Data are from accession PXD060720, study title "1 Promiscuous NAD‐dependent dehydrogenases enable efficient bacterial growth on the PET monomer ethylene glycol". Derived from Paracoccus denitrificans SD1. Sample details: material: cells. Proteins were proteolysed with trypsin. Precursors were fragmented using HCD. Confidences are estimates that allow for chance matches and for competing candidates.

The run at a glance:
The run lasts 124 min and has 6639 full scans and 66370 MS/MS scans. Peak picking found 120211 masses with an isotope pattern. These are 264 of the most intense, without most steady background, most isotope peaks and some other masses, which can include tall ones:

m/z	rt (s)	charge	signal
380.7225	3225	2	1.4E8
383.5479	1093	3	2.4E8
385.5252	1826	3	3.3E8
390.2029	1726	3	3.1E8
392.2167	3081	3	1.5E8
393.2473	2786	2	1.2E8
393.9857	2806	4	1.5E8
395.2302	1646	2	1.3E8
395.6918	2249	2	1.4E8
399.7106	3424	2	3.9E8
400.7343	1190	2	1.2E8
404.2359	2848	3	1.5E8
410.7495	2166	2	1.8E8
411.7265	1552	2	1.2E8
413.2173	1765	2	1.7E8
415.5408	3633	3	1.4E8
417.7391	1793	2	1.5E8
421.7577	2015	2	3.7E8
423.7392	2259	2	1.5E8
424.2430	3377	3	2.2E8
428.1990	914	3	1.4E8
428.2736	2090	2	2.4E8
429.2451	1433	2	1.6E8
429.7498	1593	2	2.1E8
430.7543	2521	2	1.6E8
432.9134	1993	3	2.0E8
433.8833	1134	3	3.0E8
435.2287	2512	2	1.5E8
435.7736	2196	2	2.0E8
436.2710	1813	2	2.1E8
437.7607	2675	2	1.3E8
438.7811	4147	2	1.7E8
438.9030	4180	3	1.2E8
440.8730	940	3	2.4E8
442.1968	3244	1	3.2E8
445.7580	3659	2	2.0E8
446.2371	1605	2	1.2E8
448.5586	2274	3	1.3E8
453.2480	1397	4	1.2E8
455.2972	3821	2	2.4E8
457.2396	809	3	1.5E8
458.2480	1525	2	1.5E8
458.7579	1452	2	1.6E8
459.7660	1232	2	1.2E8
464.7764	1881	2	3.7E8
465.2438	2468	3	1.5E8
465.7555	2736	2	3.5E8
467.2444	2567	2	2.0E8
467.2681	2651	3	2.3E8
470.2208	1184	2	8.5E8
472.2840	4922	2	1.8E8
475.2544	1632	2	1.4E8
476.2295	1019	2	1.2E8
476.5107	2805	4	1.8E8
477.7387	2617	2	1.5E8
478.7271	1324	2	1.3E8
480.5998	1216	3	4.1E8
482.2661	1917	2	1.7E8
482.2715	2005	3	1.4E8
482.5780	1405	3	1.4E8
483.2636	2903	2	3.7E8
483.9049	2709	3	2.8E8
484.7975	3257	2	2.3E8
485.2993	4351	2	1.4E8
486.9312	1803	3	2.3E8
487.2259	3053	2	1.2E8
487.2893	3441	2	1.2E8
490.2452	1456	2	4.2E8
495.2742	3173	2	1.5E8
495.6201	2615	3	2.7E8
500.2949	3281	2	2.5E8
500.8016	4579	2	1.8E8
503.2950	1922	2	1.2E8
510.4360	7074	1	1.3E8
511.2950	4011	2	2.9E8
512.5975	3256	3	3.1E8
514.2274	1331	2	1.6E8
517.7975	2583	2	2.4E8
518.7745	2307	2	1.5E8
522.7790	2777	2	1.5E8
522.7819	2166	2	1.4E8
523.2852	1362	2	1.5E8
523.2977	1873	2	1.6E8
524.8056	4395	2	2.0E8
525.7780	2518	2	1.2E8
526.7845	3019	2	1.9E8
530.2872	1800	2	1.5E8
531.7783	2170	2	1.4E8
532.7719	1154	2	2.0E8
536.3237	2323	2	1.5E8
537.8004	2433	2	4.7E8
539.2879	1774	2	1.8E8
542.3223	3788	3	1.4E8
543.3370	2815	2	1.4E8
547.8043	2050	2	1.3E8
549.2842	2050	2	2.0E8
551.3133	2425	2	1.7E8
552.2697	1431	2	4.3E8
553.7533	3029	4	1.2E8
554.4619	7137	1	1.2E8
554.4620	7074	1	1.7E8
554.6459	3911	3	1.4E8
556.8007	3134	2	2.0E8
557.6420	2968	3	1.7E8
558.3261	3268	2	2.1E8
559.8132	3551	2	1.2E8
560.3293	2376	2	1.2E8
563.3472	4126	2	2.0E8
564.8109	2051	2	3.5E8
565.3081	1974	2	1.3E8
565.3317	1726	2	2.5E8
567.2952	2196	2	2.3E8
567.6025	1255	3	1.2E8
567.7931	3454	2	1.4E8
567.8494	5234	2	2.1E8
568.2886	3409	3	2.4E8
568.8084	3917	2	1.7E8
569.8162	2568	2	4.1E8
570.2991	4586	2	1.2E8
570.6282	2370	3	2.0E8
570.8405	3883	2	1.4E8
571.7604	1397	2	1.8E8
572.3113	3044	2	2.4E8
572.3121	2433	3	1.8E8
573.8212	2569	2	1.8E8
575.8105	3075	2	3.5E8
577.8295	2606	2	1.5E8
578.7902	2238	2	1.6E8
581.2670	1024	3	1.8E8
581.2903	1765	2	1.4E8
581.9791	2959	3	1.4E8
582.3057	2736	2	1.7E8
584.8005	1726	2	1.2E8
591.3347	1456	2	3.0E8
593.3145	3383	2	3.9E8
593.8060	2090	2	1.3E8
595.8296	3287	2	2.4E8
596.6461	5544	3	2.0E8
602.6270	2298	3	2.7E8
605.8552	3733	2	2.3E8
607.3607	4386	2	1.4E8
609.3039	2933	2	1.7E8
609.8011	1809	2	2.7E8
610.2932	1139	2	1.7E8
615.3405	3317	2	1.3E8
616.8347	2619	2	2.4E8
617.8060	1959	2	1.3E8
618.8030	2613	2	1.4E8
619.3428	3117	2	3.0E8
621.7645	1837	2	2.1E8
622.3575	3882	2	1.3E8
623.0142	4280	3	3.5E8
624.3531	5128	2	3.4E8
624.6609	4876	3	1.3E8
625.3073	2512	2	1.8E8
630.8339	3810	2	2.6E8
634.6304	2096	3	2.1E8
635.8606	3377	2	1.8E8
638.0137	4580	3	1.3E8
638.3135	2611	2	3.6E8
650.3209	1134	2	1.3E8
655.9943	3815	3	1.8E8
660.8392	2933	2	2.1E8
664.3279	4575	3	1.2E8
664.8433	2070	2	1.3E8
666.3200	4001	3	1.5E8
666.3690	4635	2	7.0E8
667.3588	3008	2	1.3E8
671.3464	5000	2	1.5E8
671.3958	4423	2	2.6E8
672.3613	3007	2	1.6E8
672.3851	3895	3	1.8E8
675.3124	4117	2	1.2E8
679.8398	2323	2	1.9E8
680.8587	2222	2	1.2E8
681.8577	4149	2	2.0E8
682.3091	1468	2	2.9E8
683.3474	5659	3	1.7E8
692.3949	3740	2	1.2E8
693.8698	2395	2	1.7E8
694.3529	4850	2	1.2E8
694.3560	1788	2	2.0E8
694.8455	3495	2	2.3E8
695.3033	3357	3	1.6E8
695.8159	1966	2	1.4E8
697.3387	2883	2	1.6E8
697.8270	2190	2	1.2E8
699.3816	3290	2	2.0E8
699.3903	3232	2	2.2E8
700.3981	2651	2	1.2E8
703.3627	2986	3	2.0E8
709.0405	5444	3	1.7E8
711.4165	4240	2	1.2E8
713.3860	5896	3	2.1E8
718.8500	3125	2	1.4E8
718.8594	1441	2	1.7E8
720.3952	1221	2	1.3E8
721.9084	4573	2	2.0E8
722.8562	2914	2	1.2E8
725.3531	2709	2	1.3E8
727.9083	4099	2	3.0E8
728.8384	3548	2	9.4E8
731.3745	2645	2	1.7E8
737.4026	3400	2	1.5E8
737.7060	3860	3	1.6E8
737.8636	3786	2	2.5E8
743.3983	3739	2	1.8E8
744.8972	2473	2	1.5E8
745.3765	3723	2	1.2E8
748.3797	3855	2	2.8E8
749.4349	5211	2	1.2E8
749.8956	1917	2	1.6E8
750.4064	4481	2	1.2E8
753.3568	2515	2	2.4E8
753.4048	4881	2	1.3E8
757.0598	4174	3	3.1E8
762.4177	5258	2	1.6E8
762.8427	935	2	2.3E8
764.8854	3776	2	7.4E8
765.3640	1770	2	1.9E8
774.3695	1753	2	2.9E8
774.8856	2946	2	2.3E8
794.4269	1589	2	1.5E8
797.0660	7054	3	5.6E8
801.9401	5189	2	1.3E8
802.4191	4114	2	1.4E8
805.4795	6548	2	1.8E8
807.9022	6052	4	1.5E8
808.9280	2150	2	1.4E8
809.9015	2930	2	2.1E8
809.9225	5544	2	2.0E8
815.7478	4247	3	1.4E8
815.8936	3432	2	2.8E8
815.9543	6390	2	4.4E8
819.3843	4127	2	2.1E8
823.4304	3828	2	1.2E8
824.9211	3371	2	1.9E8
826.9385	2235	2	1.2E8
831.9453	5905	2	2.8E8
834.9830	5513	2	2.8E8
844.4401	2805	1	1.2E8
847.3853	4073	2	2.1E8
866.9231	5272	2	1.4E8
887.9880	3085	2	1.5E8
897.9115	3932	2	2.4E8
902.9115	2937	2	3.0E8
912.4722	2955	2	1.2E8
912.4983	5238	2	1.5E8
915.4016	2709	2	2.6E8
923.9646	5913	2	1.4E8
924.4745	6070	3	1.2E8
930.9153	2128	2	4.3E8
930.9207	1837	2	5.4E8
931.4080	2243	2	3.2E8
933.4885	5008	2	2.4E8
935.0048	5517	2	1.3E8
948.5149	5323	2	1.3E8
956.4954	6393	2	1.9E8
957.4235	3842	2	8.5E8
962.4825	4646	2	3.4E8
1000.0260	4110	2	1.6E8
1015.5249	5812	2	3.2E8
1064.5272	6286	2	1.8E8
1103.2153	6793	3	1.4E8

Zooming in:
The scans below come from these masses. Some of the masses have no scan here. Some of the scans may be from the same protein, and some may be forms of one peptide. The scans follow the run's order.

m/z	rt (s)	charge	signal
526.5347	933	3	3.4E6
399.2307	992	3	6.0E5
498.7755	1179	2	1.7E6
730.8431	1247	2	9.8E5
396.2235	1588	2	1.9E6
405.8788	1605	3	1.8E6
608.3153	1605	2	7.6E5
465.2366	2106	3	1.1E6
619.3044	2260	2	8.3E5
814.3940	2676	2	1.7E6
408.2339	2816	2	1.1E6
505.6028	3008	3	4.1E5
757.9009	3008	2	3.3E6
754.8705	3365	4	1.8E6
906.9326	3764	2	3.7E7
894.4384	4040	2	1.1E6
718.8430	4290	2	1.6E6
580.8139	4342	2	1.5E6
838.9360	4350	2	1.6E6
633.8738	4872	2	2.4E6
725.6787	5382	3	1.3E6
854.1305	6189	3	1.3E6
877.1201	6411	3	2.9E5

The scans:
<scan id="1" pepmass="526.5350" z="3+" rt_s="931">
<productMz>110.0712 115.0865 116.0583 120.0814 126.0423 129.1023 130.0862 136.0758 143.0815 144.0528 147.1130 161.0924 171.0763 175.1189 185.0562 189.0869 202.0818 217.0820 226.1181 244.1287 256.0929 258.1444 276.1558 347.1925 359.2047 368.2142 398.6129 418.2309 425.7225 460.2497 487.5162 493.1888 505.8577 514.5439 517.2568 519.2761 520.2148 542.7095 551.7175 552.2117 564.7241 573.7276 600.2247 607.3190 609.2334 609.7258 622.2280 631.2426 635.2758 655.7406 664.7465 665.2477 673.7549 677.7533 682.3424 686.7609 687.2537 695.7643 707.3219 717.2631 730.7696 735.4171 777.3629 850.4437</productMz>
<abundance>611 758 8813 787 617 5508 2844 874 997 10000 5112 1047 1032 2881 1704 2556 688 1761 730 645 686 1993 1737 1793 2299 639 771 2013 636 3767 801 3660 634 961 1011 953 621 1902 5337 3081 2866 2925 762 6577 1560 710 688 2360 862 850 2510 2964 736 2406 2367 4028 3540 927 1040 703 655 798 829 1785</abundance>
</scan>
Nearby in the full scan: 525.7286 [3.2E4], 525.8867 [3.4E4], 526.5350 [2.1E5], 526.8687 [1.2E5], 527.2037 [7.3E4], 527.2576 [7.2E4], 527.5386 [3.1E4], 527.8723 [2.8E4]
Putative peptide: no confident match

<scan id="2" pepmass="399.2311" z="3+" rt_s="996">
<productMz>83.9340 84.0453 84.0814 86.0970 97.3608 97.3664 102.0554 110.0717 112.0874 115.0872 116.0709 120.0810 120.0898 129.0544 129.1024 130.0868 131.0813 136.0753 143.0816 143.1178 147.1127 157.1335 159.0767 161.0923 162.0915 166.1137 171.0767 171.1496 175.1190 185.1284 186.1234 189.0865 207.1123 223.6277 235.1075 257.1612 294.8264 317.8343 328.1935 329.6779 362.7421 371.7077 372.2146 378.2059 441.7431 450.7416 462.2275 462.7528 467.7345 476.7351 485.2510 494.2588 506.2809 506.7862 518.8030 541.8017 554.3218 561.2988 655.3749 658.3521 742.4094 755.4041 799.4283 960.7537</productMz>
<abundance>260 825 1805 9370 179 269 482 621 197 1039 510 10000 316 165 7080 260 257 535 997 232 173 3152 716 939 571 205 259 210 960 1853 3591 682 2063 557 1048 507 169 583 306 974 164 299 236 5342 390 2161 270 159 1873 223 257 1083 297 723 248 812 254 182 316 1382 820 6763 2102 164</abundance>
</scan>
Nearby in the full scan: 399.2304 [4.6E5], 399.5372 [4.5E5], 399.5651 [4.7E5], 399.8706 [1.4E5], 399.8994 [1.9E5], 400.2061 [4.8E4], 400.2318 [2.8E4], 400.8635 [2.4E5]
Putative peptide: LAAGKPPVGTER
Confidence: 99%
Could also be: none close
Protein: Poly-beta-hydroxybutyrate polymerase domain protein (Pden_4207, A1B9S7)
Ions assigned: {"84.0453": "imm(E-H2O)", "84.0814": "imm(K-NH3)", "86.0970": "imm(L/I)", "102.0554": "imm(E)", "112.0874": "imm(R-NH3)", "157.1335": "a2", "175.1190": "y1", "185.1284": "b2", "257.1612": "int(AGK)", "329.6779": "y6 2+", "378.2059": "y7 2+", "462.2275": "y4", "506.2809": "y10 2+", "541.8017": "y11 2+", "561.2988": "y5", "658.3521": "y6", "755.4041": "y7"}

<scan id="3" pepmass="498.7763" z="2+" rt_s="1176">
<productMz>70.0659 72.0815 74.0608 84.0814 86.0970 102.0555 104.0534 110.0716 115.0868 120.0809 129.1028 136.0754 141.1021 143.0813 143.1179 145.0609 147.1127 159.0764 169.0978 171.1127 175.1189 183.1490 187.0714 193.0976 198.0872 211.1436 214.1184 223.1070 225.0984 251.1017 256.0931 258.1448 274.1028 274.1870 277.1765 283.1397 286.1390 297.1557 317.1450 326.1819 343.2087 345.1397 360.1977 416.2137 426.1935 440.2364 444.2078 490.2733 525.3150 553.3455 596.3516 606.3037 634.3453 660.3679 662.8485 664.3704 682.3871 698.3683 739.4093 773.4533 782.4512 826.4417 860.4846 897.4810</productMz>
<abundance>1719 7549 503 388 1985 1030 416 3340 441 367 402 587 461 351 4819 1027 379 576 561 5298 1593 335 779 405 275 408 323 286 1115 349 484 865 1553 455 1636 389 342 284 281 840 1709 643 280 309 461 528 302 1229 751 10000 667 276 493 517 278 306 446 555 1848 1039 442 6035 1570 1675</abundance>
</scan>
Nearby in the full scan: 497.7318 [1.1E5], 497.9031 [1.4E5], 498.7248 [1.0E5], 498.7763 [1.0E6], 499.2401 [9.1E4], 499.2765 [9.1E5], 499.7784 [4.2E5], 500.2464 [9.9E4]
Putative peptide: VASGEPLPAR
Confidence: 99%
Could also be: none close
Protein: 3-methylcrotonoyl-CoA carboxylase, alpha subunit (Pden_3639, A1B862)
Ions assigned: {"70.0659": "imm(P)", "72.0815": "imm(V)", "86.0970": "imm(L/I)", "102.0555": "imm(E)", "141.1021": "int(PA-CO)", "143.1179": "a2", "145.0609": "int(SG)", "159.0764": "int(AS)", "169.0978": "int(PA)", "171.1127": "b2", "175.1189": "y1", "183.1490": "int(PL-CO)", "187.0714": "int(GE)", "211.1436": "int(PL)", "256.0931": "int(SGE-H2O)", "258.1448": "b3", "274.1028": "int(SGE)", "277.1765": "y5 2+", "297.1557": "b4-H2O", "326.1819": "y3-NH3", "343.2087": "y3", "345.1397": "int(ASGE)", "416.2137": "a5", "426.1935": "b5-H2O", "440.2364": "y9-H2O 2+", "444.2078": "b5", "553.3455": "y5", "682.3871": "y6", "739.4093": "y7", "826.4417": "y8", "897.4810": "y9"}

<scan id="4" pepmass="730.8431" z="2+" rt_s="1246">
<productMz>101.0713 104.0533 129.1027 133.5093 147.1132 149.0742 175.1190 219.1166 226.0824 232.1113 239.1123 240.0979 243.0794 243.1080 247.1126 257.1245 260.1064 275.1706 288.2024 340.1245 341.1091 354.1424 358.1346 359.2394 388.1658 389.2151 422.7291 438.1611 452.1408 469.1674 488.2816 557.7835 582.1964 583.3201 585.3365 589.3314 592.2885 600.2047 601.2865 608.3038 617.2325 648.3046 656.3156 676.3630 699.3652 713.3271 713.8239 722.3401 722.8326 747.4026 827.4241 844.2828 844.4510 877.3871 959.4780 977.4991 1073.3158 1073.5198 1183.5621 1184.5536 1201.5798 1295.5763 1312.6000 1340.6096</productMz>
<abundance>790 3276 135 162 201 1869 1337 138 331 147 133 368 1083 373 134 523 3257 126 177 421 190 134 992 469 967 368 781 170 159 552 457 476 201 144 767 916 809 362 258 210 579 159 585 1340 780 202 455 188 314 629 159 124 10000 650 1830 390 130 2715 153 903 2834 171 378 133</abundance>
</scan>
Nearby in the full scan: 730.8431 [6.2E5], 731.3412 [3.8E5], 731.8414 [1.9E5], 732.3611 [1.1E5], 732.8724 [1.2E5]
Putative peptide: MQQNDPASTEAIR
Confidence: 99%
Could also be: none close
Protein: NADH:flavin oxidoreductase/NADH oxidase (Pden_5087, A1BCA3)
Ions assigned: {"101.0713": "imm(Q)", "104.0533": "imm(M)", "175.1190": "y1", "232.1113": "a2", "243.0794": "b2-NH3", "243.1080": "int(QN)", "257.1245": "int(QQ)", "260.1064": "b2", "288.2024": "y2", "358.1346": "int(QND)", "359.2394": "y3", "388.1658": "b3", "422.7291": "y8 2+", "488.2816": "y4", "589.3314": "y5", "592.2885": "y11-H2O 2+", "600.2047": "b5-NH3", "617.2325": "b5", "656.3156": "y12-H2O 2+", "676.3630": "y6", "747.4026": "y7", "827.4241": "y8-NH3", "844.4510": "y8", "959.4780": "y9", "1073.5198": "y10", "1183.5621": "y11-H2O", "1184.5536": "y11-NH3", "1201.5798": "y11", "1312.6000": "y12-NH3"}
Probable co-eluting peptide: M[Oxidation]VTHGSTFPVNQK (2+), giving y1 147.1132, b2 247.1126, y2 275.1706, y3 389.2151, y5 585.3365, b8 877.3871, y9 977.4991

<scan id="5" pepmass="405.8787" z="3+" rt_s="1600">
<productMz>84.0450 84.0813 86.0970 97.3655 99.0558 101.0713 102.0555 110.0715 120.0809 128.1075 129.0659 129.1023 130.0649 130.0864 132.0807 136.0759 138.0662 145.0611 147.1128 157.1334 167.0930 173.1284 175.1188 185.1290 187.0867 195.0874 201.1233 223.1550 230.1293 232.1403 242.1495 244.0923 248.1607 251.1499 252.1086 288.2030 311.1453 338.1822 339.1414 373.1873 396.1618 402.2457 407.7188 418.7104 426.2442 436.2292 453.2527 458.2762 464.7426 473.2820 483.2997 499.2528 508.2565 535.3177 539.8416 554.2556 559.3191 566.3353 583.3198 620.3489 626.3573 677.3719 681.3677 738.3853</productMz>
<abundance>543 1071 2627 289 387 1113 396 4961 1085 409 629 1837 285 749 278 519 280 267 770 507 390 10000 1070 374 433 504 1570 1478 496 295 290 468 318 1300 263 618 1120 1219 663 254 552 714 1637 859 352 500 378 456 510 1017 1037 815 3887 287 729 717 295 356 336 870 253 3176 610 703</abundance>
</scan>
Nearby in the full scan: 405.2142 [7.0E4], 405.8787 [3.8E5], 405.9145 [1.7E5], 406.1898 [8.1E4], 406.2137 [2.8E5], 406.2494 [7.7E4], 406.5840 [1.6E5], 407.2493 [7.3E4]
Putative peptide: TVSGGHGFAGIGR
Confidence: 99%
Could also be: none close
Protein: NADH:flavin oxidoreductase/NADH oxidase (Pden_5087, A1BCA3)
Ions assigned: {"86.0970": "imm(L/I)", "101.0713": "int(AG-CO)", "110.0715": "imm(H)", "120.0809": "imm(F)", "129.0659": "int(AG)", "145.0611": "int(SG)", "167.0930": "int(GH-CO)", "173.1284": "a2", "175.1188": "y1", "195.0874": "int(GH)", "201.1233": "b2", "232.1403": "y2", "242.1495": "int(AGI)", "252.1086": "int(GGH)", "339.1414": "int(SGGH)", "402.2457": "y4", "407.7188": "y8 2+", "436.2292": "y9 2+", "464.7426": "y10 2+", "473.2820": "y5", "499.2528": "y11-H2O 2+", "508.2565": "y11 2+", "620.3489": "y6", "677.3719": "y7"}

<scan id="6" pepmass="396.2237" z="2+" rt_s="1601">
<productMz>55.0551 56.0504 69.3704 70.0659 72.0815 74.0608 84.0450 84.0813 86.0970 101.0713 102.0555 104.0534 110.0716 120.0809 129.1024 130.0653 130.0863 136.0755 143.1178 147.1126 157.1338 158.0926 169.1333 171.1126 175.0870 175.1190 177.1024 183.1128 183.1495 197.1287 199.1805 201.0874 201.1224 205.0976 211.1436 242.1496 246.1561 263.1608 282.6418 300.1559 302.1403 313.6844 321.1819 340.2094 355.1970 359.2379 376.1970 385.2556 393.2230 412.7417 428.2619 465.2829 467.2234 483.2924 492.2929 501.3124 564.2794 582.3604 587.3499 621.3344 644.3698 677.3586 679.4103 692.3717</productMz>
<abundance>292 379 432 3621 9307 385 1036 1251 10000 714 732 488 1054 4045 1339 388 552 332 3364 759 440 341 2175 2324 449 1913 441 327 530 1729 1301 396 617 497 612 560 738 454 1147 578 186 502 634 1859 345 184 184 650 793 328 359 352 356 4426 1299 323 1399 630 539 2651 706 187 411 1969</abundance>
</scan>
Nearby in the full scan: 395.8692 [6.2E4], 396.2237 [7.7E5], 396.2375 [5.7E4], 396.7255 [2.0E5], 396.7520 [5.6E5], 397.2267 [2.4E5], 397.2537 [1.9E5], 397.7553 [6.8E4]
Putative peptide: VAEVFAR
Confidence: 99%
Could also be: none close
Protein: 3-methylcrotonoyl-CoA carboxylase, alpha subunit (Pden_3639, A1B862)
Ions assigned: {"72.0815": "imm(V)", "84.0450": "imm(E-H2O)", "102.0555": "imm(E)", "120.0809": "imm(F)", "143.1178": "a2", "158.0926": "y1-NH3", "171.1126": "b2", "175.1190": "y1", "246.1561": "y2", "300.1559": "b3", "376.1970": "y3-NH3", "393.2230": "y3", "492.2929": "y4", "621.3344": "y5", "692.3717": "y6"}

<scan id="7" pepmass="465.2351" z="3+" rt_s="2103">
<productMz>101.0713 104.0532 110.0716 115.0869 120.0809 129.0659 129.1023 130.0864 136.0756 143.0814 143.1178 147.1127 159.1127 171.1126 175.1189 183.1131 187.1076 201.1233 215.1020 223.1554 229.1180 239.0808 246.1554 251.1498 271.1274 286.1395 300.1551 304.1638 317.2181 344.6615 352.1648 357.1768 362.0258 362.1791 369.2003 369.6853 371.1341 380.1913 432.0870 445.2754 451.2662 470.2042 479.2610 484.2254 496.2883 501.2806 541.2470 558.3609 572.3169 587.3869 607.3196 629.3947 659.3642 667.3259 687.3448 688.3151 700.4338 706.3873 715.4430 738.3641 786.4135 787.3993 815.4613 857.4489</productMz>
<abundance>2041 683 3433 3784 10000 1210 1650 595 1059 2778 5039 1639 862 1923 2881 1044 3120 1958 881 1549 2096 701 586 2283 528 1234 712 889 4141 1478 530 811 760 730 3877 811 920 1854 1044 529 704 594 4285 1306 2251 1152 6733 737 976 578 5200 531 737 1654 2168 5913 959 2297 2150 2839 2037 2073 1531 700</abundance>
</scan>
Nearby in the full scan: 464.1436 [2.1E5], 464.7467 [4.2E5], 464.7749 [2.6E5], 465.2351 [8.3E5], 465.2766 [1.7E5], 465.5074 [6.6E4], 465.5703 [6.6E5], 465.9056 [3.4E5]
Putative peptide: HIEVQVFGDGHR
Confidence: 99%
Could also be: none close
Protein: 3-methylcrotonoyl-CoA carboxylase, alpha subunit (Pden_3639, A1B862)
Ions assigned: {"101.0713": "imm(Q)", "110.0716": "imm(H)", "120.0809": "imm(F)", "175.1189": "y1", "201.1233": "int(EV-CO)", "223.1554": "a2", "229.1180": "int(EV)", "251.1498": "b2", "271.1274": "y5 2+", "304.1638": "b5 2+", "344.6615": "y6 2+", "357.1768": "int(EVQ)", "362.1791": "b3-H2O", "369.2003": "y3", "380.1913": "b3", "451.2662": "a4", "479.2610": "b4", "484.2254": "y4", "541.2470": "y5", "607.3196": "b5", "688.3151": "y6", "706.3873": "b6"}

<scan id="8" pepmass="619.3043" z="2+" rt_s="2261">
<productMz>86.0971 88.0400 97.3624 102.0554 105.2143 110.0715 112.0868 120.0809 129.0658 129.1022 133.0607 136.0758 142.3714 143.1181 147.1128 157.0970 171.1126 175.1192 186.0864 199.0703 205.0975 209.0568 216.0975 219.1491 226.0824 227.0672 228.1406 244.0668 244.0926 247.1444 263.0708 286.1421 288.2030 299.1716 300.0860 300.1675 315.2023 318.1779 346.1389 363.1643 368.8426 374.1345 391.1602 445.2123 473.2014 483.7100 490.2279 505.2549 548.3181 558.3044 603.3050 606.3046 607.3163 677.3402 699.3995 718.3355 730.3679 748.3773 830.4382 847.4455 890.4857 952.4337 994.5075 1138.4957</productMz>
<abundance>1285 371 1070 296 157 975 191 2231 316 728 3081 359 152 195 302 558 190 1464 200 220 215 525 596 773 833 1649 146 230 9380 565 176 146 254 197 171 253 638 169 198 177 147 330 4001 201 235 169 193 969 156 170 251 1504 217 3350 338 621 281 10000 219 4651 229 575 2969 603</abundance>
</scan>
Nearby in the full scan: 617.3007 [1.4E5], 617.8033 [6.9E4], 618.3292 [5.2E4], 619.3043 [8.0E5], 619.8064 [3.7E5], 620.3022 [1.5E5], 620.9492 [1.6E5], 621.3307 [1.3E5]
Putative peptide: DQFVAATGMAAR
Confidence: 99%
Could also be: none close
Protein: NADH:flavin oxidoreductase/NADH oxidase (Pden_5087, A1BCA3)
Ions assigned: {"88.0400": "a1", "112.0868": "imm(R-NH3)", "120.0809": "imm(F)", "143.1181": "int(VA-CO)", "171.1126": "int(VA)", "175.1192": "y1", "216.0975": "a2", "219.1491": "int(FV-CO)", "226.0824": "b2-H2O", "227.0672": "b2-NH3", "244.0926": "b2", "247.1444": "int(FV)", "300.1675": "y3-NH3", "363.1643": "a3", "374.1345": "b3-NH3", "391.1602": "b3", "473.2014": "b4-NH3", "490.2279": "b4", "505.2549": "y5", "606.3046": "y6", "677.3402": "y7", "730.3679": "y8-H2O", "748.3773": "y8", "847.4455": "y9", "994.5075": "y10"}

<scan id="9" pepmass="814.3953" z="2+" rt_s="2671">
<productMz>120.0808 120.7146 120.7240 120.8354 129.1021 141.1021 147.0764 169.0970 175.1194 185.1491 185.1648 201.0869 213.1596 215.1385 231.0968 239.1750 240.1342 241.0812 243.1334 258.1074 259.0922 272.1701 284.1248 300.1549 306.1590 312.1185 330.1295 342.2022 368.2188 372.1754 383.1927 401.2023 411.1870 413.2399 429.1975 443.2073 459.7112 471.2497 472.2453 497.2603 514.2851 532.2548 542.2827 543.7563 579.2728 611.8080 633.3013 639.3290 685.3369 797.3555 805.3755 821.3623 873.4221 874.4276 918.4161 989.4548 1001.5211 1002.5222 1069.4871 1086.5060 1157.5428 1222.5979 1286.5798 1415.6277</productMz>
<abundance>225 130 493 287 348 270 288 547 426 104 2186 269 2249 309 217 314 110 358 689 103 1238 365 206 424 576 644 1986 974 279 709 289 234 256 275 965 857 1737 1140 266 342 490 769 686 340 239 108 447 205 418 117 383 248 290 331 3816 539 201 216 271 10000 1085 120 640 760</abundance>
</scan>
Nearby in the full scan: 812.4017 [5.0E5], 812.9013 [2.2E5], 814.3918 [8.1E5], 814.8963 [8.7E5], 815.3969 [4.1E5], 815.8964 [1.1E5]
Putative peptide: VIEEAPAPGMTPEMR
Confidence: 99%
Could also be: none close
Protein: 3-methylcrotonoyl-CoA carboxylase, alpha subunit (Pden_3639, A1B862)
Ions assigned: {"141.1021": "int(AP-CO)", "169.0970": "int(AP)", "175.1194": "y1", "185.1648": "a2", "201.0869": "int(EA)", "213.1596": "b2", "215.1385": "int(IE-CO)", "231.0968": "int(EE-CO)", "240.1342": "int(APA)", "241.0812": "int(EE-H2O)", "243.1334": "int(IE)", "259.0922": "int(EE)", "306.1590": "y2", "312.1185": "int(EEA-H2O)", "330.1295": "int(EEA)", "342.2022": "b3", "372.1754": "int(IEE)", "411.1870": "y7 2+", "459.7112": "y8 2+", "514.2851": "a5", "532.2548": "y4", "542.2827": "b5", "543.7563": "y10 2+", "579.2728": "y11 2+", "633.3013": "y5", "639.3290": "b6", "821.3623": "y7", "918.4161": "y8", "989.4548": "y9", "1069.4871": "y10-NH3", "1086.5060": "y10", "1157.5428": "y11", "1286.5798": "y12", "1415.6277": "y13"}

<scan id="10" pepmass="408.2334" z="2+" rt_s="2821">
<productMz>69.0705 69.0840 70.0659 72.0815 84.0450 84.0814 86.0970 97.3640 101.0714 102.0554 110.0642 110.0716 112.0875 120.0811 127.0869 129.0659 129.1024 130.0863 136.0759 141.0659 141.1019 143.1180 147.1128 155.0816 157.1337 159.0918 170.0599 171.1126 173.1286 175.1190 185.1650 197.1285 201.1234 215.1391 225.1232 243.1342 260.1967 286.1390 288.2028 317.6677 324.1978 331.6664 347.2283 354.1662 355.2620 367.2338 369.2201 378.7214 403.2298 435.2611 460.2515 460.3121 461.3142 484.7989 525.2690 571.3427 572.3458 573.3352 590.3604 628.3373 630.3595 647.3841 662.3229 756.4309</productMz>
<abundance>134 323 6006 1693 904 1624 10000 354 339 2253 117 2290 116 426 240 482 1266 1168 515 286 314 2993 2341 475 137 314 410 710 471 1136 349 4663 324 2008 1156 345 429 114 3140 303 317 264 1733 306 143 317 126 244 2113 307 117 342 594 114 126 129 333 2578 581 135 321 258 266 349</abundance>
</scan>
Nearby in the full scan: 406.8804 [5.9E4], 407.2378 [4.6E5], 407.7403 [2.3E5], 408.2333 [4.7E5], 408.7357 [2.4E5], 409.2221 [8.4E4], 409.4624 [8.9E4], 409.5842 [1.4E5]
Putative peptide: ELGIDLR
Confidence: 90%
Could also be: none close
Protein: NADH:flavin oxidoreductase/NADH oxidase (Pden_5087, A1BCA3)
Ions assigned: {"84.0450": "imm(E-H2O)", "86.0970": "imm(L/I)", "102.0554": "a1", "112.0875": "imm(R-NH3)", "175.1190": "y1", "215.1391": "a2", "225.1232": "b2-H2O", "243.1342": "b2", "286.1390": "int(GID)", "288.2028": "y2", "403.2298": "y3", "573.3352": "y5"}

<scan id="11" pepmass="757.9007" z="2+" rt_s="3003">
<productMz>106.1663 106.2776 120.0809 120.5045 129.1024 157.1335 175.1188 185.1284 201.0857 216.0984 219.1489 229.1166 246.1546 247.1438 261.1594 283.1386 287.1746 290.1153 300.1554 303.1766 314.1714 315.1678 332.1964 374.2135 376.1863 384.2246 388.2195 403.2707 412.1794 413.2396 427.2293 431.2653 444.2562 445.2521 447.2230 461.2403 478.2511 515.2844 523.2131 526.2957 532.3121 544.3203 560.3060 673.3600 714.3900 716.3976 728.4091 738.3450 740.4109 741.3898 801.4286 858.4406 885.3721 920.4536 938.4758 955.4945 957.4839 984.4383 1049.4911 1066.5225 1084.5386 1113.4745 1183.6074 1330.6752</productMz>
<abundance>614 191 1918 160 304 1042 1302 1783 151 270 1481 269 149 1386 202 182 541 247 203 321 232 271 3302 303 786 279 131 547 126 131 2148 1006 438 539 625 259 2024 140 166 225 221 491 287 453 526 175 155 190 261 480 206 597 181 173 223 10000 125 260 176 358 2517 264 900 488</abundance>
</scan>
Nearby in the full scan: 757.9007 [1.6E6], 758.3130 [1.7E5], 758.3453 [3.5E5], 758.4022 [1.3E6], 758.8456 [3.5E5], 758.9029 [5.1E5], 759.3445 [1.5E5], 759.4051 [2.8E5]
Putative peptide: AIFVEPGQEVAAGAR
Confidence: 99%
Could also be: none close
Protein: 3-methylcrotonoyl-CoA carboxylase, alpha subunit (Pden_3639, A1B862)
Ions assigned: {"120.0809": "imm(F)", "157.1335": "a2", "175.1188": "y1", "185.1284": "b2", "219.1489": "int(FV-CO)", "229.1166": "int(VE)", "246.1546": "y2", "247.1438": "int(FV)", "261.1594": "int(IF)", "283.1386": "int(PGQ)", "300.1554": "int(EVA)", "303.1766": "y3", "332.1964": "b3", "374.2135": "y4", "376.1863": "int(FVE)", "403.2707": "a4", "412.1794": "int(EPGQ)", "431.2653": "b4", "445.2521": "y5", "478.2511": "y10 2+", "532.3121": "a5", "544.3203": "y6", "560.3060": "b5", "673.3600": "y7", "801.4286": "y8", "858.4406": "y9", "938.4758": "y10-NH3", "955.4945": "y10", "1066.5225": "y11-H2O", "1084.5386": "y11", "1183.6074": "y12", "1330.6752": "y13"}

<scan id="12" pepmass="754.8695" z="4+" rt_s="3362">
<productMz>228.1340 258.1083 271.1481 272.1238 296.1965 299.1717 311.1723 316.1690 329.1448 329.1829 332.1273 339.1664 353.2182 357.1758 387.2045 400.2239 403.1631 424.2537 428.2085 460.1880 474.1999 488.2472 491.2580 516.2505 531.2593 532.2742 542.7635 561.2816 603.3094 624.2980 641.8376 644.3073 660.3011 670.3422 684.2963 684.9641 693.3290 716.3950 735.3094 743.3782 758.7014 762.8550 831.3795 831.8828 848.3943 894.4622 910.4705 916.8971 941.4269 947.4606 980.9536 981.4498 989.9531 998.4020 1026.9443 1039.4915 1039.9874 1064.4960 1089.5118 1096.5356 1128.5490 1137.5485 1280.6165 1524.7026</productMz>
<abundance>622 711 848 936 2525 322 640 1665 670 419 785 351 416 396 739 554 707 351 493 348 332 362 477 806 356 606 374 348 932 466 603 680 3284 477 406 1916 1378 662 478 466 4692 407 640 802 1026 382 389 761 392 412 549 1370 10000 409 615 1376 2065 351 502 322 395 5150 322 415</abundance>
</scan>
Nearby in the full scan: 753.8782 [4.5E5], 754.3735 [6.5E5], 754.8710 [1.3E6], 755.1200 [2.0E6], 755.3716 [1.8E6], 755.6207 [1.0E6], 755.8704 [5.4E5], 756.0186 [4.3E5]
Putative peptide: ALMAEAGVPVVPGYHGENQDAGHLAAQADK
Confidence: 99%
Could also be: none close
Protein: 3-methylcrotonoyl-CoA carboxylase, alpha subunit (Pden_3639, A1B862)
Ions assigned: {"228.1340": "int(AGV)", "258.1083": "int(EAG)", "272.1238": "int(AEA)", "296.1965": "int(VPV)", "316.1690": "b3", "329.1448": "int(AEAG)", "332.1273": "int(MAE)", "353.2182": "int(GVPV)", "357.1758": "int(EAGV)", "387.2045": "b4", "403.1631": "int(MAEA)", "491.2580": "y10 2+", "516.2505": "b5", "532.2742": "y5", "603.3094": "y6", "644.3073": "b7", "660.3011": "y19 3+", "693.3290": "y20 3+", "716.3950": "y7", "743.3782": "b8", "758.7014": "y22 3+", "762.8550": "y15 2+", "831.3795": "y16 2+", "831.8828": "y16 2+ isotope", "910.4705": "y9", "941.4269": "y18 2+", "980.9536": "y19-H2O 2+", "981.4498": "y19-NH3 2+", "989.9531": "y19 2+", "1039.4915": "y20 2+", "1039.9874": "y20 2+ isotope", "1096.5356": "y11", "1128.5490": "y22-H2O 2+", "1137.5485": "y22 2+", "1524.7026": "y15"}

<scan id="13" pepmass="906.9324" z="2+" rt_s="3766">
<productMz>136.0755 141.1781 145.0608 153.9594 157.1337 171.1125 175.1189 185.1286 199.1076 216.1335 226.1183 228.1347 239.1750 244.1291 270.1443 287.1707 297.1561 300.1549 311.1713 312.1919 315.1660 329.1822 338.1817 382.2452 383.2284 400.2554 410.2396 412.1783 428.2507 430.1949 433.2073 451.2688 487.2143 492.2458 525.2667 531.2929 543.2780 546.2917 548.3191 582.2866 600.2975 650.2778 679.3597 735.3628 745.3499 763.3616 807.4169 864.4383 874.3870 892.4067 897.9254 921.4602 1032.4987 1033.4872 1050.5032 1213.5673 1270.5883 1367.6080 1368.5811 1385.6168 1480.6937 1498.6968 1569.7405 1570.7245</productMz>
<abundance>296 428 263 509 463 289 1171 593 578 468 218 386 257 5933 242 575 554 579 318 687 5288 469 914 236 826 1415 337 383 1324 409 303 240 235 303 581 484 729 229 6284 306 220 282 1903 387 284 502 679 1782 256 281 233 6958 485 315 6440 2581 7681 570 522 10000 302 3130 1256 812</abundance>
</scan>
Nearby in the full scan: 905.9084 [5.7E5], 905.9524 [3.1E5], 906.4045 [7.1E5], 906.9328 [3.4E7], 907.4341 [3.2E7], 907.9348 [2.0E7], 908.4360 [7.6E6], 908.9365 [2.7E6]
Putative peptide: no peptide assigned

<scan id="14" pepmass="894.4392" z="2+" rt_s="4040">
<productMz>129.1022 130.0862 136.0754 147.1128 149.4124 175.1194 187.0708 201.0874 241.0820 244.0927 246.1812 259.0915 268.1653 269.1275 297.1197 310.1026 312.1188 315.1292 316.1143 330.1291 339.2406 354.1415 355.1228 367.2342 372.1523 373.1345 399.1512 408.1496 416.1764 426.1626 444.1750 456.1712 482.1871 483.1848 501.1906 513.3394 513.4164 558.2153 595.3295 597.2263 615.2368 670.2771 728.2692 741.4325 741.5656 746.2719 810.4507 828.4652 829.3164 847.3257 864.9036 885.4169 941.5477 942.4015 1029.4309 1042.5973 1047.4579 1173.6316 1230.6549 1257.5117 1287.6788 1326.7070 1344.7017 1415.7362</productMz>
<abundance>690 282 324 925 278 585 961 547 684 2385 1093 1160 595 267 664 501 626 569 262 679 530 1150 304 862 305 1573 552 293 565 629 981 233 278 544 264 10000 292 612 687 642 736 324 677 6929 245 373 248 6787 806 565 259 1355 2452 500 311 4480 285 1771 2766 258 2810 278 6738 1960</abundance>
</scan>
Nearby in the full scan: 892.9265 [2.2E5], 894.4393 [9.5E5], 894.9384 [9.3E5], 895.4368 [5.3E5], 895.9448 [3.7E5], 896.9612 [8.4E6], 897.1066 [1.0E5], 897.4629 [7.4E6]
Putative peptide: GGEEAGGGMTLSPMPGLVK
Confidence: 99%
Could also be: none close
Protein: 3-methylcrotonoyl-CoA carboxylase, alpha subunit (Pden_3639, A1B862)
Ions assigned: {"129.1022": "y1-H2O", "130.0862": "y1-NH3", "147.1128": "y1", "187.0708": "int(GE)", "201.0874": "int(EA)", "241.0820": "int(EE-H2O)", "244.0927": "b3", "246.1812": "y2", "259.0915": "int(EE)", "268.1653": "int(PGL)", "312.1188": "int(EEA-H2O)", "315.1292": "int(EAGG)", "316.1143": "int(GEE)", "330.1291": "int(EEA)", "355.1228": "b4-H2O", "367.2342": "int(PGLV)", "373.1345": "b4", "416.1764": "a5", "426.1626": "b5-H2O", "444.1750": "b5", "483.1848": "b6-H2O", "501.1906": "b6", "513.3394": "y5", "558.2153": "b7", "595.3295": "int(PMPGLV)", "597.2263": "b8-H2O", "615.2368": "b8", "728.2692": "b9-H2O", "741.4325": "y7", "746.2719": "b9", "810.4507": "y8-H2O", "828.4652": "y8", "829.3164": "b10-H2O", "847.3257": "b10", "941.5477": "y9", "942.4015": "b11-H2O", "1029.4309": "b12-H2O", "1042.5973": "y10", "1173.6316": "y11", "1230.6549": "y12", "1287.6788": "y13", "1344.7017": "y14", "1415.7362": "y15"}

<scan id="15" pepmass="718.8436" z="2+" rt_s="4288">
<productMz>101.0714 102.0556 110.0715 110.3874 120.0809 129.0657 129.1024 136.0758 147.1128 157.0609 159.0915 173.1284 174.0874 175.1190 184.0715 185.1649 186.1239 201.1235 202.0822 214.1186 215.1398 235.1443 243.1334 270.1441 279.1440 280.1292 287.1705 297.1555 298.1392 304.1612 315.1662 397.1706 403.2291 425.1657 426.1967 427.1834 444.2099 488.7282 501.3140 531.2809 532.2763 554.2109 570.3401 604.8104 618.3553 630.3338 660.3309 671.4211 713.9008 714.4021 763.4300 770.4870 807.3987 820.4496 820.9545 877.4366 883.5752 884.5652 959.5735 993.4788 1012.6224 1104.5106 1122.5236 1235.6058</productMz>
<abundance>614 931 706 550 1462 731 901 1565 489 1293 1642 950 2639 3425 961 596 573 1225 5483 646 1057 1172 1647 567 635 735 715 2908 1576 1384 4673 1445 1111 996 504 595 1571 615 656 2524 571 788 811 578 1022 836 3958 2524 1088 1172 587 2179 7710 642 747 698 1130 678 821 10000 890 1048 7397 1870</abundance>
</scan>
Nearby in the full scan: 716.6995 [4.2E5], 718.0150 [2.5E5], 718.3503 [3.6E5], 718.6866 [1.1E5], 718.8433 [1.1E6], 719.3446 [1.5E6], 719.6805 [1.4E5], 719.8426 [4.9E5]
Putative peptide: NSLEWFEQVER
Confidence: 99%
Could also be: none close
Protein: NADH:flavin oxidoreductase/NADH oxidase (Pden_5087, A1BCA3)
Ions assigned: {"101.0714": "imm(Q)", "102.0556": "imm(E)", "120.0809": "imm(F)", "159.0915": "imm(W)", "173.1284": "int(SL-CO)", "174.0874": "a2", "175.1190": "y1", "184.0715": "b2-H2O", "201.1235": "int(SL)", "202.0822": "b2", "215.1398": "int(LE-CO)", "243.1334": "int(LE)", "287.1705": "a3", "297.1555": "b3-H2O", "298.1392": "b3-NH3", "304.1612": "y2", "315.1662": "b3", "403.2291": "y3", "426.1967": "b4-H2O", "427.1834": "b4-NH3", "444.2099": "b4", "488.7282": "y7-NH3 2+", "660.3309": "y5", "807.3987": "y6", "993.4788": "y7", "1104.5106": "y8-H2O", "1122.5236": "y8", "1235.6058": "y9"}

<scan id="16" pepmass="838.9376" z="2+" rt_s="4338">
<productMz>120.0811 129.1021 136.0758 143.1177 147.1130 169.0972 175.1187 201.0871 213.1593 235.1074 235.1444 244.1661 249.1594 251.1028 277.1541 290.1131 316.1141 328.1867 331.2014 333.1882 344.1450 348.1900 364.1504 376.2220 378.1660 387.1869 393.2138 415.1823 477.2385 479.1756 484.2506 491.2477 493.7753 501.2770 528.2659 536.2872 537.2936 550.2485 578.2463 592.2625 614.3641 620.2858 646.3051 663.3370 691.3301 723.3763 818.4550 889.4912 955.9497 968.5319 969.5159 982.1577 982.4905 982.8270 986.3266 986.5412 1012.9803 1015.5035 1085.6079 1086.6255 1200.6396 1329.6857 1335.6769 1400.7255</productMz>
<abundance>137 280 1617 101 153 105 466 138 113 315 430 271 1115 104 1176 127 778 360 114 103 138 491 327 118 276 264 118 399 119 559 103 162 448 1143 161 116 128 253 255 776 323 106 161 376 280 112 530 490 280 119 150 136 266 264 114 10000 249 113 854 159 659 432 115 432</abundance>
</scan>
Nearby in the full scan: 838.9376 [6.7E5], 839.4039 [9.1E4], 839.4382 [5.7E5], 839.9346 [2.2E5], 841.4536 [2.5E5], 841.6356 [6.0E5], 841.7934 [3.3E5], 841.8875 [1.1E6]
Putative peptide: LYAEDVPAGFLPATGR
Confidence: 99%
Could also be: none close
Protein: 3-methylcrotonoyl-CoA carboxylase, alpha subunit (Pden_3639, A1B862)
Ions assigned: {"120.0811": "imm(F)", "136.0758": "imm(Y)", "169.0972": "int(PA)", "175.1187": "y1", "201.0871": "int(AE)", "235.1074": "int(YA)", "249.1594": "a2", "277.1541": "b2", "316.1141": "int(AED)", "333.1882": "y3", "344.1450": "int(EDV)", "348.1900": "b3", "364.1504": "int(YAE)", "415.1823": "int(AEDV)", "477.2385": "b4", "479.1756": "int(YAED)", "484.2506": "y5-NH3", "493.7753": "y10 2+", "501.2770": "y5", "592.2625": "b5", "614.3641": "y6", "663.3370": "a6", "691.3301": "b6", "818.4550": "y8", "889.4912": "y9", "968.5319": "y10-H2O", "969.5159": "y10-NH3", "986.5412": "y10", "1085.6079": "y11", "1200.6396": "y12", "1329.6857": "y13", "1400.7255": "y14"}

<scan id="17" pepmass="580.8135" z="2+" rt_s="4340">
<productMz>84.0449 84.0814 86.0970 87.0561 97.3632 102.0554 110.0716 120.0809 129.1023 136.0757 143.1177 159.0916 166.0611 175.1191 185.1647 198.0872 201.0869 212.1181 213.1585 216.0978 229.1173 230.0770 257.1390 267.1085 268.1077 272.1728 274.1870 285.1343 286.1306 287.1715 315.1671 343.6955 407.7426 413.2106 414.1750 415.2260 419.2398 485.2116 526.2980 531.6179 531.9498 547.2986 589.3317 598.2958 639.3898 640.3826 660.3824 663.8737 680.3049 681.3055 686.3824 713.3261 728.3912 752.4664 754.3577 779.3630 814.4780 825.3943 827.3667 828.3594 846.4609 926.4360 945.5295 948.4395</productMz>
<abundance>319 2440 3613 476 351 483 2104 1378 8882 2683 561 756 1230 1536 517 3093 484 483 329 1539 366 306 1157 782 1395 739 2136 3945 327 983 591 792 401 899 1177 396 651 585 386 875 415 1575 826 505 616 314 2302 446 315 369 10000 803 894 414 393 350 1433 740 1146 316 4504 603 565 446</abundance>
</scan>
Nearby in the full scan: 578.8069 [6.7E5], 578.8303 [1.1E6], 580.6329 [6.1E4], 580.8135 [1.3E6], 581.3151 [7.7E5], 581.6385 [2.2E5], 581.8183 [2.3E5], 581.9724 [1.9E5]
Putative peptide: GSAVWIQFPR
Confidence: 99%
Could also be: none close
Protein: NADH:flavin oxidoreductase/NADH oxidase (Pden_5087, A1BCA3)
Ions assigned: {"84.0449": "imm(Q-NH3)", "86.0970": "imm(L/I)", "120.0809": "imm(F)", "159.0916": "imm(W)", "175.1191": "y1", "198.0872": "b3-H2O", "216.0978": "b3", "272.1728": "y2", "287.1715": "a4", "315.1671": "b4", "415.2260": "y6-NH3 2+", "419.2398": "y3", "547.2986": "y4", "660.3824": "y5", "846.4609": "y6", "945.5295": "y7"}

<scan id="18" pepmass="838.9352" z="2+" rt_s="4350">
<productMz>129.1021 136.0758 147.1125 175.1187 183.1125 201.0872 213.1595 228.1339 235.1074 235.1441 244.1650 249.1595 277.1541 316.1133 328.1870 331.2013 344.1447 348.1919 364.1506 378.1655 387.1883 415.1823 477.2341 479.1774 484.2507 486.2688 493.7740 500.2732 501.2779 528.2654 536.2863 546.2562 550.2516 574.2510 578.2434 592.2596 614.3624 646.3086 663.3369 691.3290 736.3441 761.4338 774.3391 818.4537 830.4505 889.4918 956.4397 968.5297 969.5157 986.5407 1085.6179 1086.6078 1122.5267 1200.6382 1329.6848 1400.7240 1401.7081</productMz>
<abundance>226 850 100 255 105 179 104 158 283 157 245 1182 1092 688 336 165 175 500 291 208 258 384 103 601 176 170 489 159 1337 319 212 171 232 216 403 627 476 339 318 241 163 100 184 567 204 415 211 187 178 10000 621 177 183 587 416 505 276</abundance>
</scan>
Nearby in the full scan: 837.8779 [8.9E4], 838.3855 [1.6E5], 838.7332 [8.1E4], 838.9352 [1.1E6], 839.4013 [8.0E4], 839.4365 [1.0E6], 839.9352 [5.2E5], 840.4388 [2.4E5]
Same precursor as scan 16 and at about the same time. Shared peaks include that scan's y8, y9, y10, y10 2+, y11, y12, y13 and y14.
Putative peptide: LYAEDVPAGFLPATGR
Confidence: 99%
Could also be: none close
Protein: 3-methylcrotonoyl-CoA carboxylase, alpha subunit (Pden_3639, A1B862)
Ions assigned: {"136.0758": "imm(Y)", "175.1187": "y1", "201.0872": "int(AE)", "235.1074": "int(YA)", "249.1595": "a2", "277.1541": "b2", "316.1133": "int(AED)", "344.1447": "int(EDV)", "348.1919": "b3", "364.1506": "int(YAE)", "415.1823": "int(AEDV)", "477.2341": "b4", "479.1774": "int(YAED)", "484.2507": "y5-NH3", "486.2688": "int(PAGFL)", "493.7740": "y10 2+", "501.2779": "y5", "574.2510": "b5-H2O", "592.2596": "b5", "614.3624": "y6", "663.3369": "a6", "691.3290": "b6", "761.4338": "y7", "818.4537": "y8", "889.4918": "y9", "968.5297": "y10-H2O", "969.5157": "y10-NH3", "986.5407": "y10", "1085.6179": "y11", "1200.6382": "y12", "1329.6848": "y13", "1400.7240": "y14"}

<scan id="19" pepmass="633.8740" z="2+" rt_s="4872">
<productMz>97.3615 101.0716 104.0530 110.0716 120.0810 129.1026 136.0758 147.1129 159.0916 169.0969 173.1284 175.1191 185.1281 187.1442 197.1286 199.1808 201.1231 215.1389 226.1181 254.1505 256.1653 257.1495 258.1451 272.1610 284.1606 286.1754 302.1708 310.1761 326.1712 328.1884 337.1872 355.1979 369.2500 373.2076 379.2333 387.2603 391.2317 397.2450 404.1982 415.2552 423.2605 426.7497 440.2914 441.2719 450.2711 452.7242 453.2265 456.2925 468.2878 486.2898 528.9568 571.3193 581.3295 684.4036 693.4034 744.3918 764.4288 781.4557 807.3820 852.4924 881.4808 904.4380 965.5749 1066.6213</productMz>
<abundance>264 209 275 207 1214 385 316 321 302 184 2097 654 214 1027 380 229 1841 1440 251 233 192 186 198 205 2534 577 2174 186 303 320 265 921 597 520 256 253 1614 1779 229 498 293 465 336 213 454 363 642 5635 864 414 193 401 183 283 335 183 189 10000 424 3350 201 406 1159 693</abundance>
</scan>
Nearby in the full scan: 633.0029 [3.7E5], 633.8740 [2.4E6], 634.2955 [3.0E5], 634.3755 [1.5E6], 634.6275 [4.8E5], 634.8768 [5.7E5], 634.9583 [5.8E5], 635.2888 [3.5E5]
Putative peptide: SLTLAPLDPLAR
Confidence: 99%
Could also be: none close
Protein: 3-methylcrotonoyl-CoA carboxylase, alpha subunit (Pden_3639, A1B862)
Ions assigned: {"169.0969": "int(AP)", "173.1284": "a2", "175.1191": "y1", "185.1281": "int(LA)", "187.1442": "int(LT-CO)", "197.1286": "int(LT-H2O)", "201.1231": "b2", "215.1389": "int(LT)", "284.1606": "b3-H2O", "286.1754": "int(TLA)", "302.1708": "b3", "326.1712": "int(PLD)", "387.2603": "a4", "391.2317": "y7 2+", "397.2450": "b4-H2O", "415.2552": "b4", "426.7497": "y8 2+", "456.2925": "y4", "486.2898": "b5", "571.3193": "y5", "684.4036": "y6", "764.4288": "y7-NH3", "781.4557": "y7", "852.4924": "y8", "965.5749": "y9", "1066.6213": "y10"}

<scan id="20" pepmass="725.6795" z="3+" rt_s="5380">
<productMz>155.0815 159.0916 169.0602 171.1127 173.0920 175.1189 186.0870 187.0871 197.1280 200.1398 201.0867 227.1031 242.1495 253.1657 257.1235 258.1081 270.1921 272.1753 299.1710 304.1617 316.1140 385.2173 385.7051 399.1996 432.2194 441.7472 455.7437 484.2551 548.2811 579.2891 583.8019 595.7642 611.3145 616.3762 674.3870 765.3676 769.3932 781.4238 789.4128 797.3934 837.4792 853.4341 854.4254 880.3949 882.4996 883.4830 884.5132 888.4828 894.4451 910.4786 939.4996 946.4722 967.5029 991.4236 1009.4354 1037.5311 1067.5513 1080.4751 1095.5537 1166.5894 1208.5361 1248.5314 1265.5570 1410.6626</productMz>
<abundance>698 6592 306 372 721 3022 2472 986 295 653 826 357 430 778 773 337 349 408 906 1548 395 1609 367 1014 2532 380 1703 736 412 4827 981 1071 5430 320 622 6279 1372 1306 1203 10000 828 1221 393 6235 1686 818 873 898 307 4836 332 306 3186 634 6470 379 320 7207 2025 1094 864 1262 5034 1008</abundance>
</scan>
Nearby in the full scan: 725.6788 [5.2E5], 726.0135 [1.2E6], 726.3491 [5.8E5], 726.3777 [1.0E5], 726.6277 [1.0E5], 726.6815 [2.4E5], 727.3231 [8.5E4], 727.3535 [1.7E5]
Putative peptide: LRDPEWLGQAEDWFQER
Confidence: 99%
Could also be: none close
Protein: NADH:flavin oxidoreductase/NADH oxidase (Pden_5087, A1BCA3)
Ions assigned: {"159.0916": "imm(W)", "171.1127": "int(LG)", "173.0920": "int(AE-CO)", "175.1189": "y1", "186.0870": "int(GQ)", "201.0867": "int(AE)", "227.1031": "int(PE)", "253.1657": "b2-NH3", "257.1235": "int(GQA)", "258.1081": "int(QE)", "270.1921": "b2", "299.1710": "int(LGQ)", "304.1617": "y2", "316.1140": "int(AED)", "385.2173": "b3", "399.1996": "b6 2+", "432.2194": "y3", "455.7437": "b7 2+", "484.2551": "b8 2+", "548.2811": "b9 2+", "579.2891": "y4", "583.8019": "b10 2+", "595.7642": "y9-H2O 2+", "611.3145": "b5", "765.3676": "y5", "797.3934": "b6", "880.3949": "y6", "910.4786": "b7", "939.4996": "a8", "967.5029": "b8", "991.4236": "y7-H2O", "1009.4354": "y7", "1080.4751": "y8", "1095.5537": "b9", "1166.5894": "b10", "1208.5361": "y9", "1248.5314": "y10-NH3", "1265.5570": "y10", "1410.6626": "b12"}

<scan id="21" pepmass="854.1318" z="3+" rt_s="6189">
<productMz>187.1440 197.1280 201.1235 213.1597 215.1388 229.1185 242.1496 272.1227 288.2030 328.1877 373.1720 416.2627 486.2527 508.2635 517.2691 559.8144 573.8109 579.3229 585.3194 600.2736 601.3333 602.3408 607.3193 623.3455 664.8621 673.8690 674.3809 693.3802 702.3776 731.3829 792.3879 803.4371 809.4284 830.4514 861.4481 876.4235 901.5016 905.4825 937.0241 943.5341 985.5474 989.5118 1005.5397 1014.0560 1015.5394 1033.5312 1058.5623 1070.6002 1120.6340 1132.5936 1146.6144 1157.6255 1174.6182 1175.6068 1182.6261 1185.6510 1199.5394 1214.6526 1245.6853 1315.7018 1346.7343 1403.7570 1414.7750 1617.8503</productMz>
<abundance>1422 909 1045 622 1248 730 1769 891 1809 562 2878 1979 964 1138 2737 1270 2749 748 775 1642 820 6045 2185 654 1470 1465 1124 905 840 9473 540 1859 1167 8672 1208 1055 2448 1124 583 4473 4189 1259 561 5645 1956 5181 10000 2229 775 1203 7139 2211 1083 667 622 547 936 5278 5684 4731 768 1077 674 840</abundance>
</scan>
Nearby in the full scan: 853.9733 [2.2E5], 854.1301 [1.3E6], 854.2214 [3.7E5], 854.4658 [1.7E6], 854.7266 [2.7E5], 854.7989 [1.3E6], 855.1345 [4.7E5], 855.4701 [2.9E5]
Putative peptide: LQVEHPVTELVTGVDLVEWQLR
Confidence: 99%
Could also be: none close
Protein: 3-methylcrotonoyl-CoA carboxylase, alpha subunit (Pden_3639, A1B862)
Ions assigned: {"197.1280": "int(PV)", "201.1235": "int(VT)", "213.1597": "int(LV)", "229.1185": "int(VE)", "242.1496": "b2", "272.1227": "int(GVD)", "288.2030": "y2", "328.1877": "int(VDL)", "373.1720": "int(TGVD)", "416.2627": "y3", "508.2635": "b9-H2O 2+", "517.2691": "b9 2+", "573.8109": "b10 2+", "579.3229": "y9 2+", "585.3194": "y4-NH3", "602.3408": "y4", "607.3193": "b5", "623.3455": "b11 2+", "664.8621": "b12-H2O 2+", "673.8690": "b12 2+", "693.3802": "b13-H2O 2+", "702.3776": "b13 2+", "731.3829": "y5", "803.4371": "b7", "809.4284": "b15 2+", "830.4514": "y6", "943.5341": "y7", "1005.5397": "a9", "1033.5312": "b9", "1058.5623": "y8", "1146.6144": "b10", "1157.6255": "y9", "1214.6526": "y10", "1245.6853": "b11", "1315.7018": "y11", "1346.7343": "b12", "1403.7570": "b13", "1414.7750": "y12", "1617.8503": "b15"}

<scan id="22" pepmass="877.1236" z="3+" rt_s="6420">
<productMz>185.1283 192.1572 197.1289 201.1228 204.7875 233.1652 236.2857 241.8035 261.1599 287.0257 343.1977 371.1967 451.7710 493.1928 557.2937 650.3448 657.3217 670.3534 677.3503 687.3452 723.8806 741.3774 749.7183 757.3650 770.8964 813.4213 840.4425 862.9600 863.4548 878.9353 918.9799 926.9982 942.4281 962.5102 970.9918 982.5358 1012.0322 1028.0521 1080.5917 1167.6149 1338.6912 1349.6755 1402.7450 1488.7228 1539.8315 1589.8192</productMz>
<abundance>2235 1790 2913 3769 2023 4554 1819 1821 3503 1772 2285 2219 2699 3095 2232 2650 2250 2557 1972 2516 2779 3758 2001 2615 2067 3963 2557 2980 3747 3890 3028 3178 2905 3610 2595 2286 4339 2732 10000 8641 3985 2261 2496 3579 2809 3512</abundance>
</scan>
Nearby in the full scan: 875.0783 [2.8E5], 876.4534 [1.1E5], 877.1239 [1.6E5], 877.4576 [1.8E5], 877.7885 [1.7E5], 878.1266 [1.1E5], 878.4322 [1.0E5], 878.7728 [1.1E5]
Putative peptide: not identified

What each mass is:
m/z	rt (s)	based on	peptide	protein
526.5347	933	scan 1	no label	-
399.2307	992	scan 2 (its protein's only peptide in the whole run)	LAAGKPPVGTER	Poly-beta-hydroxybutyrate polymerase domain protein (A1B9S7) (rests on one peptide)
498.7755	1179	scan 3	VASGEPLPAR	3-methylcrotonoyl-CoA carboxylase, alpha subunit (A1B862)
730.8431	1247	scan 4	MQQNDPASTEAIR	NADH:flavin oxidoreductase/NADH oxidase (A1BCA3)
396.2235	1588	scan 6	VAEVFAR	3-methylcrotonoyl-CoA carboxylase, alpha subunit (A1B862)
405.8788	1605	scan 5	TVSGGHGFAGIGR	NADH:flavin oxidoreductase/NADH oxidase (A1BCA3)
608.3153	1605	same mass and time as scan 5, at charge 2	TVSGGHGFAGIGR	NADH:flavin oxidoreductase/NADH oxidase (A1BCA3)
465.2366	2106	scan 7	HIEVQVFGDGHR	3-methylcrotonoyl-CoA carboxylase, alpha subunit (A1B862)
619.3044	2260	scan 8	DQFVAATGMAAR	NADH:flavin oxidoreductase/NADH oxidase (A1BCA3)
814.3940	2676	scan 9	VIEEAPAPGMTPEMR	3-methylcrotonoyl-CoA carboxylase, alpha subunit (A1B862)
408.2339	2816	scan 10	ELGIDLR	NADH:flavin oxidoreductase/NADH oxidase (A1BCA3)
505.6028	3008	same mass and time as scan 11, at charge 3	AIFVEPGQEVAAGAR	3-methylcrotonoyl-CoA carboxylase, alpha subunit (A1B862)
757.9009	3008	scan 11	AIFVEPGQEVAAGAR	3-methylcrotonoyl-CoA carboxylase, alpha subunit (A1B862)
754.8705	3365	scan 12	ALMAEAGVPVVPGYHGENQDAGHLAAQADK	3-methylcrotonoyl-CoA carboxylase, alpha subunit (A1B862)
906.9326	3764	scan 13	no label	-
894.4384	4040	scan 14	GGEEAGGGMTLSPMPGLVK	3-methylcrotonoyl-CoA carboxylase, alpha subunit (A1B862)
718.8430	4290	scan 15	NSLEWFEQVER	NADH:flavin oxidoreductase/NADH oxidase (A1BCA3)
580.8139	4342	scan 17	GSAVWIQFPR	NADH:flavin oxidoreductase/NADH oxidase (A1BCA3)
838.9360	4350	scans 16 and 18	LYAEDVPAGFLPATGR	3-methylcrotonoyl-CoA carboxylase, alpha subunit (A1B862)
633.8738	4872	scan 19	SLTLAPLDPLAR	3-methylcrotonoyl-CoA carboxylase, alpha subunit (A1B862)
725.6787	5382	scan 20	LRDPEWLGQAEDWFQER	NADH:flavin oxidoreductase/NADH oxidase (A1BCA3)
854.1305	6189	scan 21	LQVEHPVTELVTGVDLVEWQLR	3-methylcrotonoyl-CoA carboxylase, alpha subunit (A1B862)
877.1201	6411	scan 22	no label	-

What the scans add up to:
- Scans 3, 6, 7, 9, 11, 12, 14, 16, 18, 19 and 21: 10 peptides of 3-methylcrotonoyl-CoA carboxylase, alpha subunit (Pden_3639, A1B862). These scans cover residues 121-150, 208-219, 237-251, 297-328, 343-358, 550-595 and 616-622 of its 642 residues.
- Scans 4, 5, 8, 10, 15, 17 and 20: 7 peptides of NADH:flavin oxidoreductase/NADH oxidase (Pden_5087, A1BCA3). These scans cover residues 54-66, 84-96, 109-115, 249-258, 331-341, 368-384 and 546-557 of its 761 residues.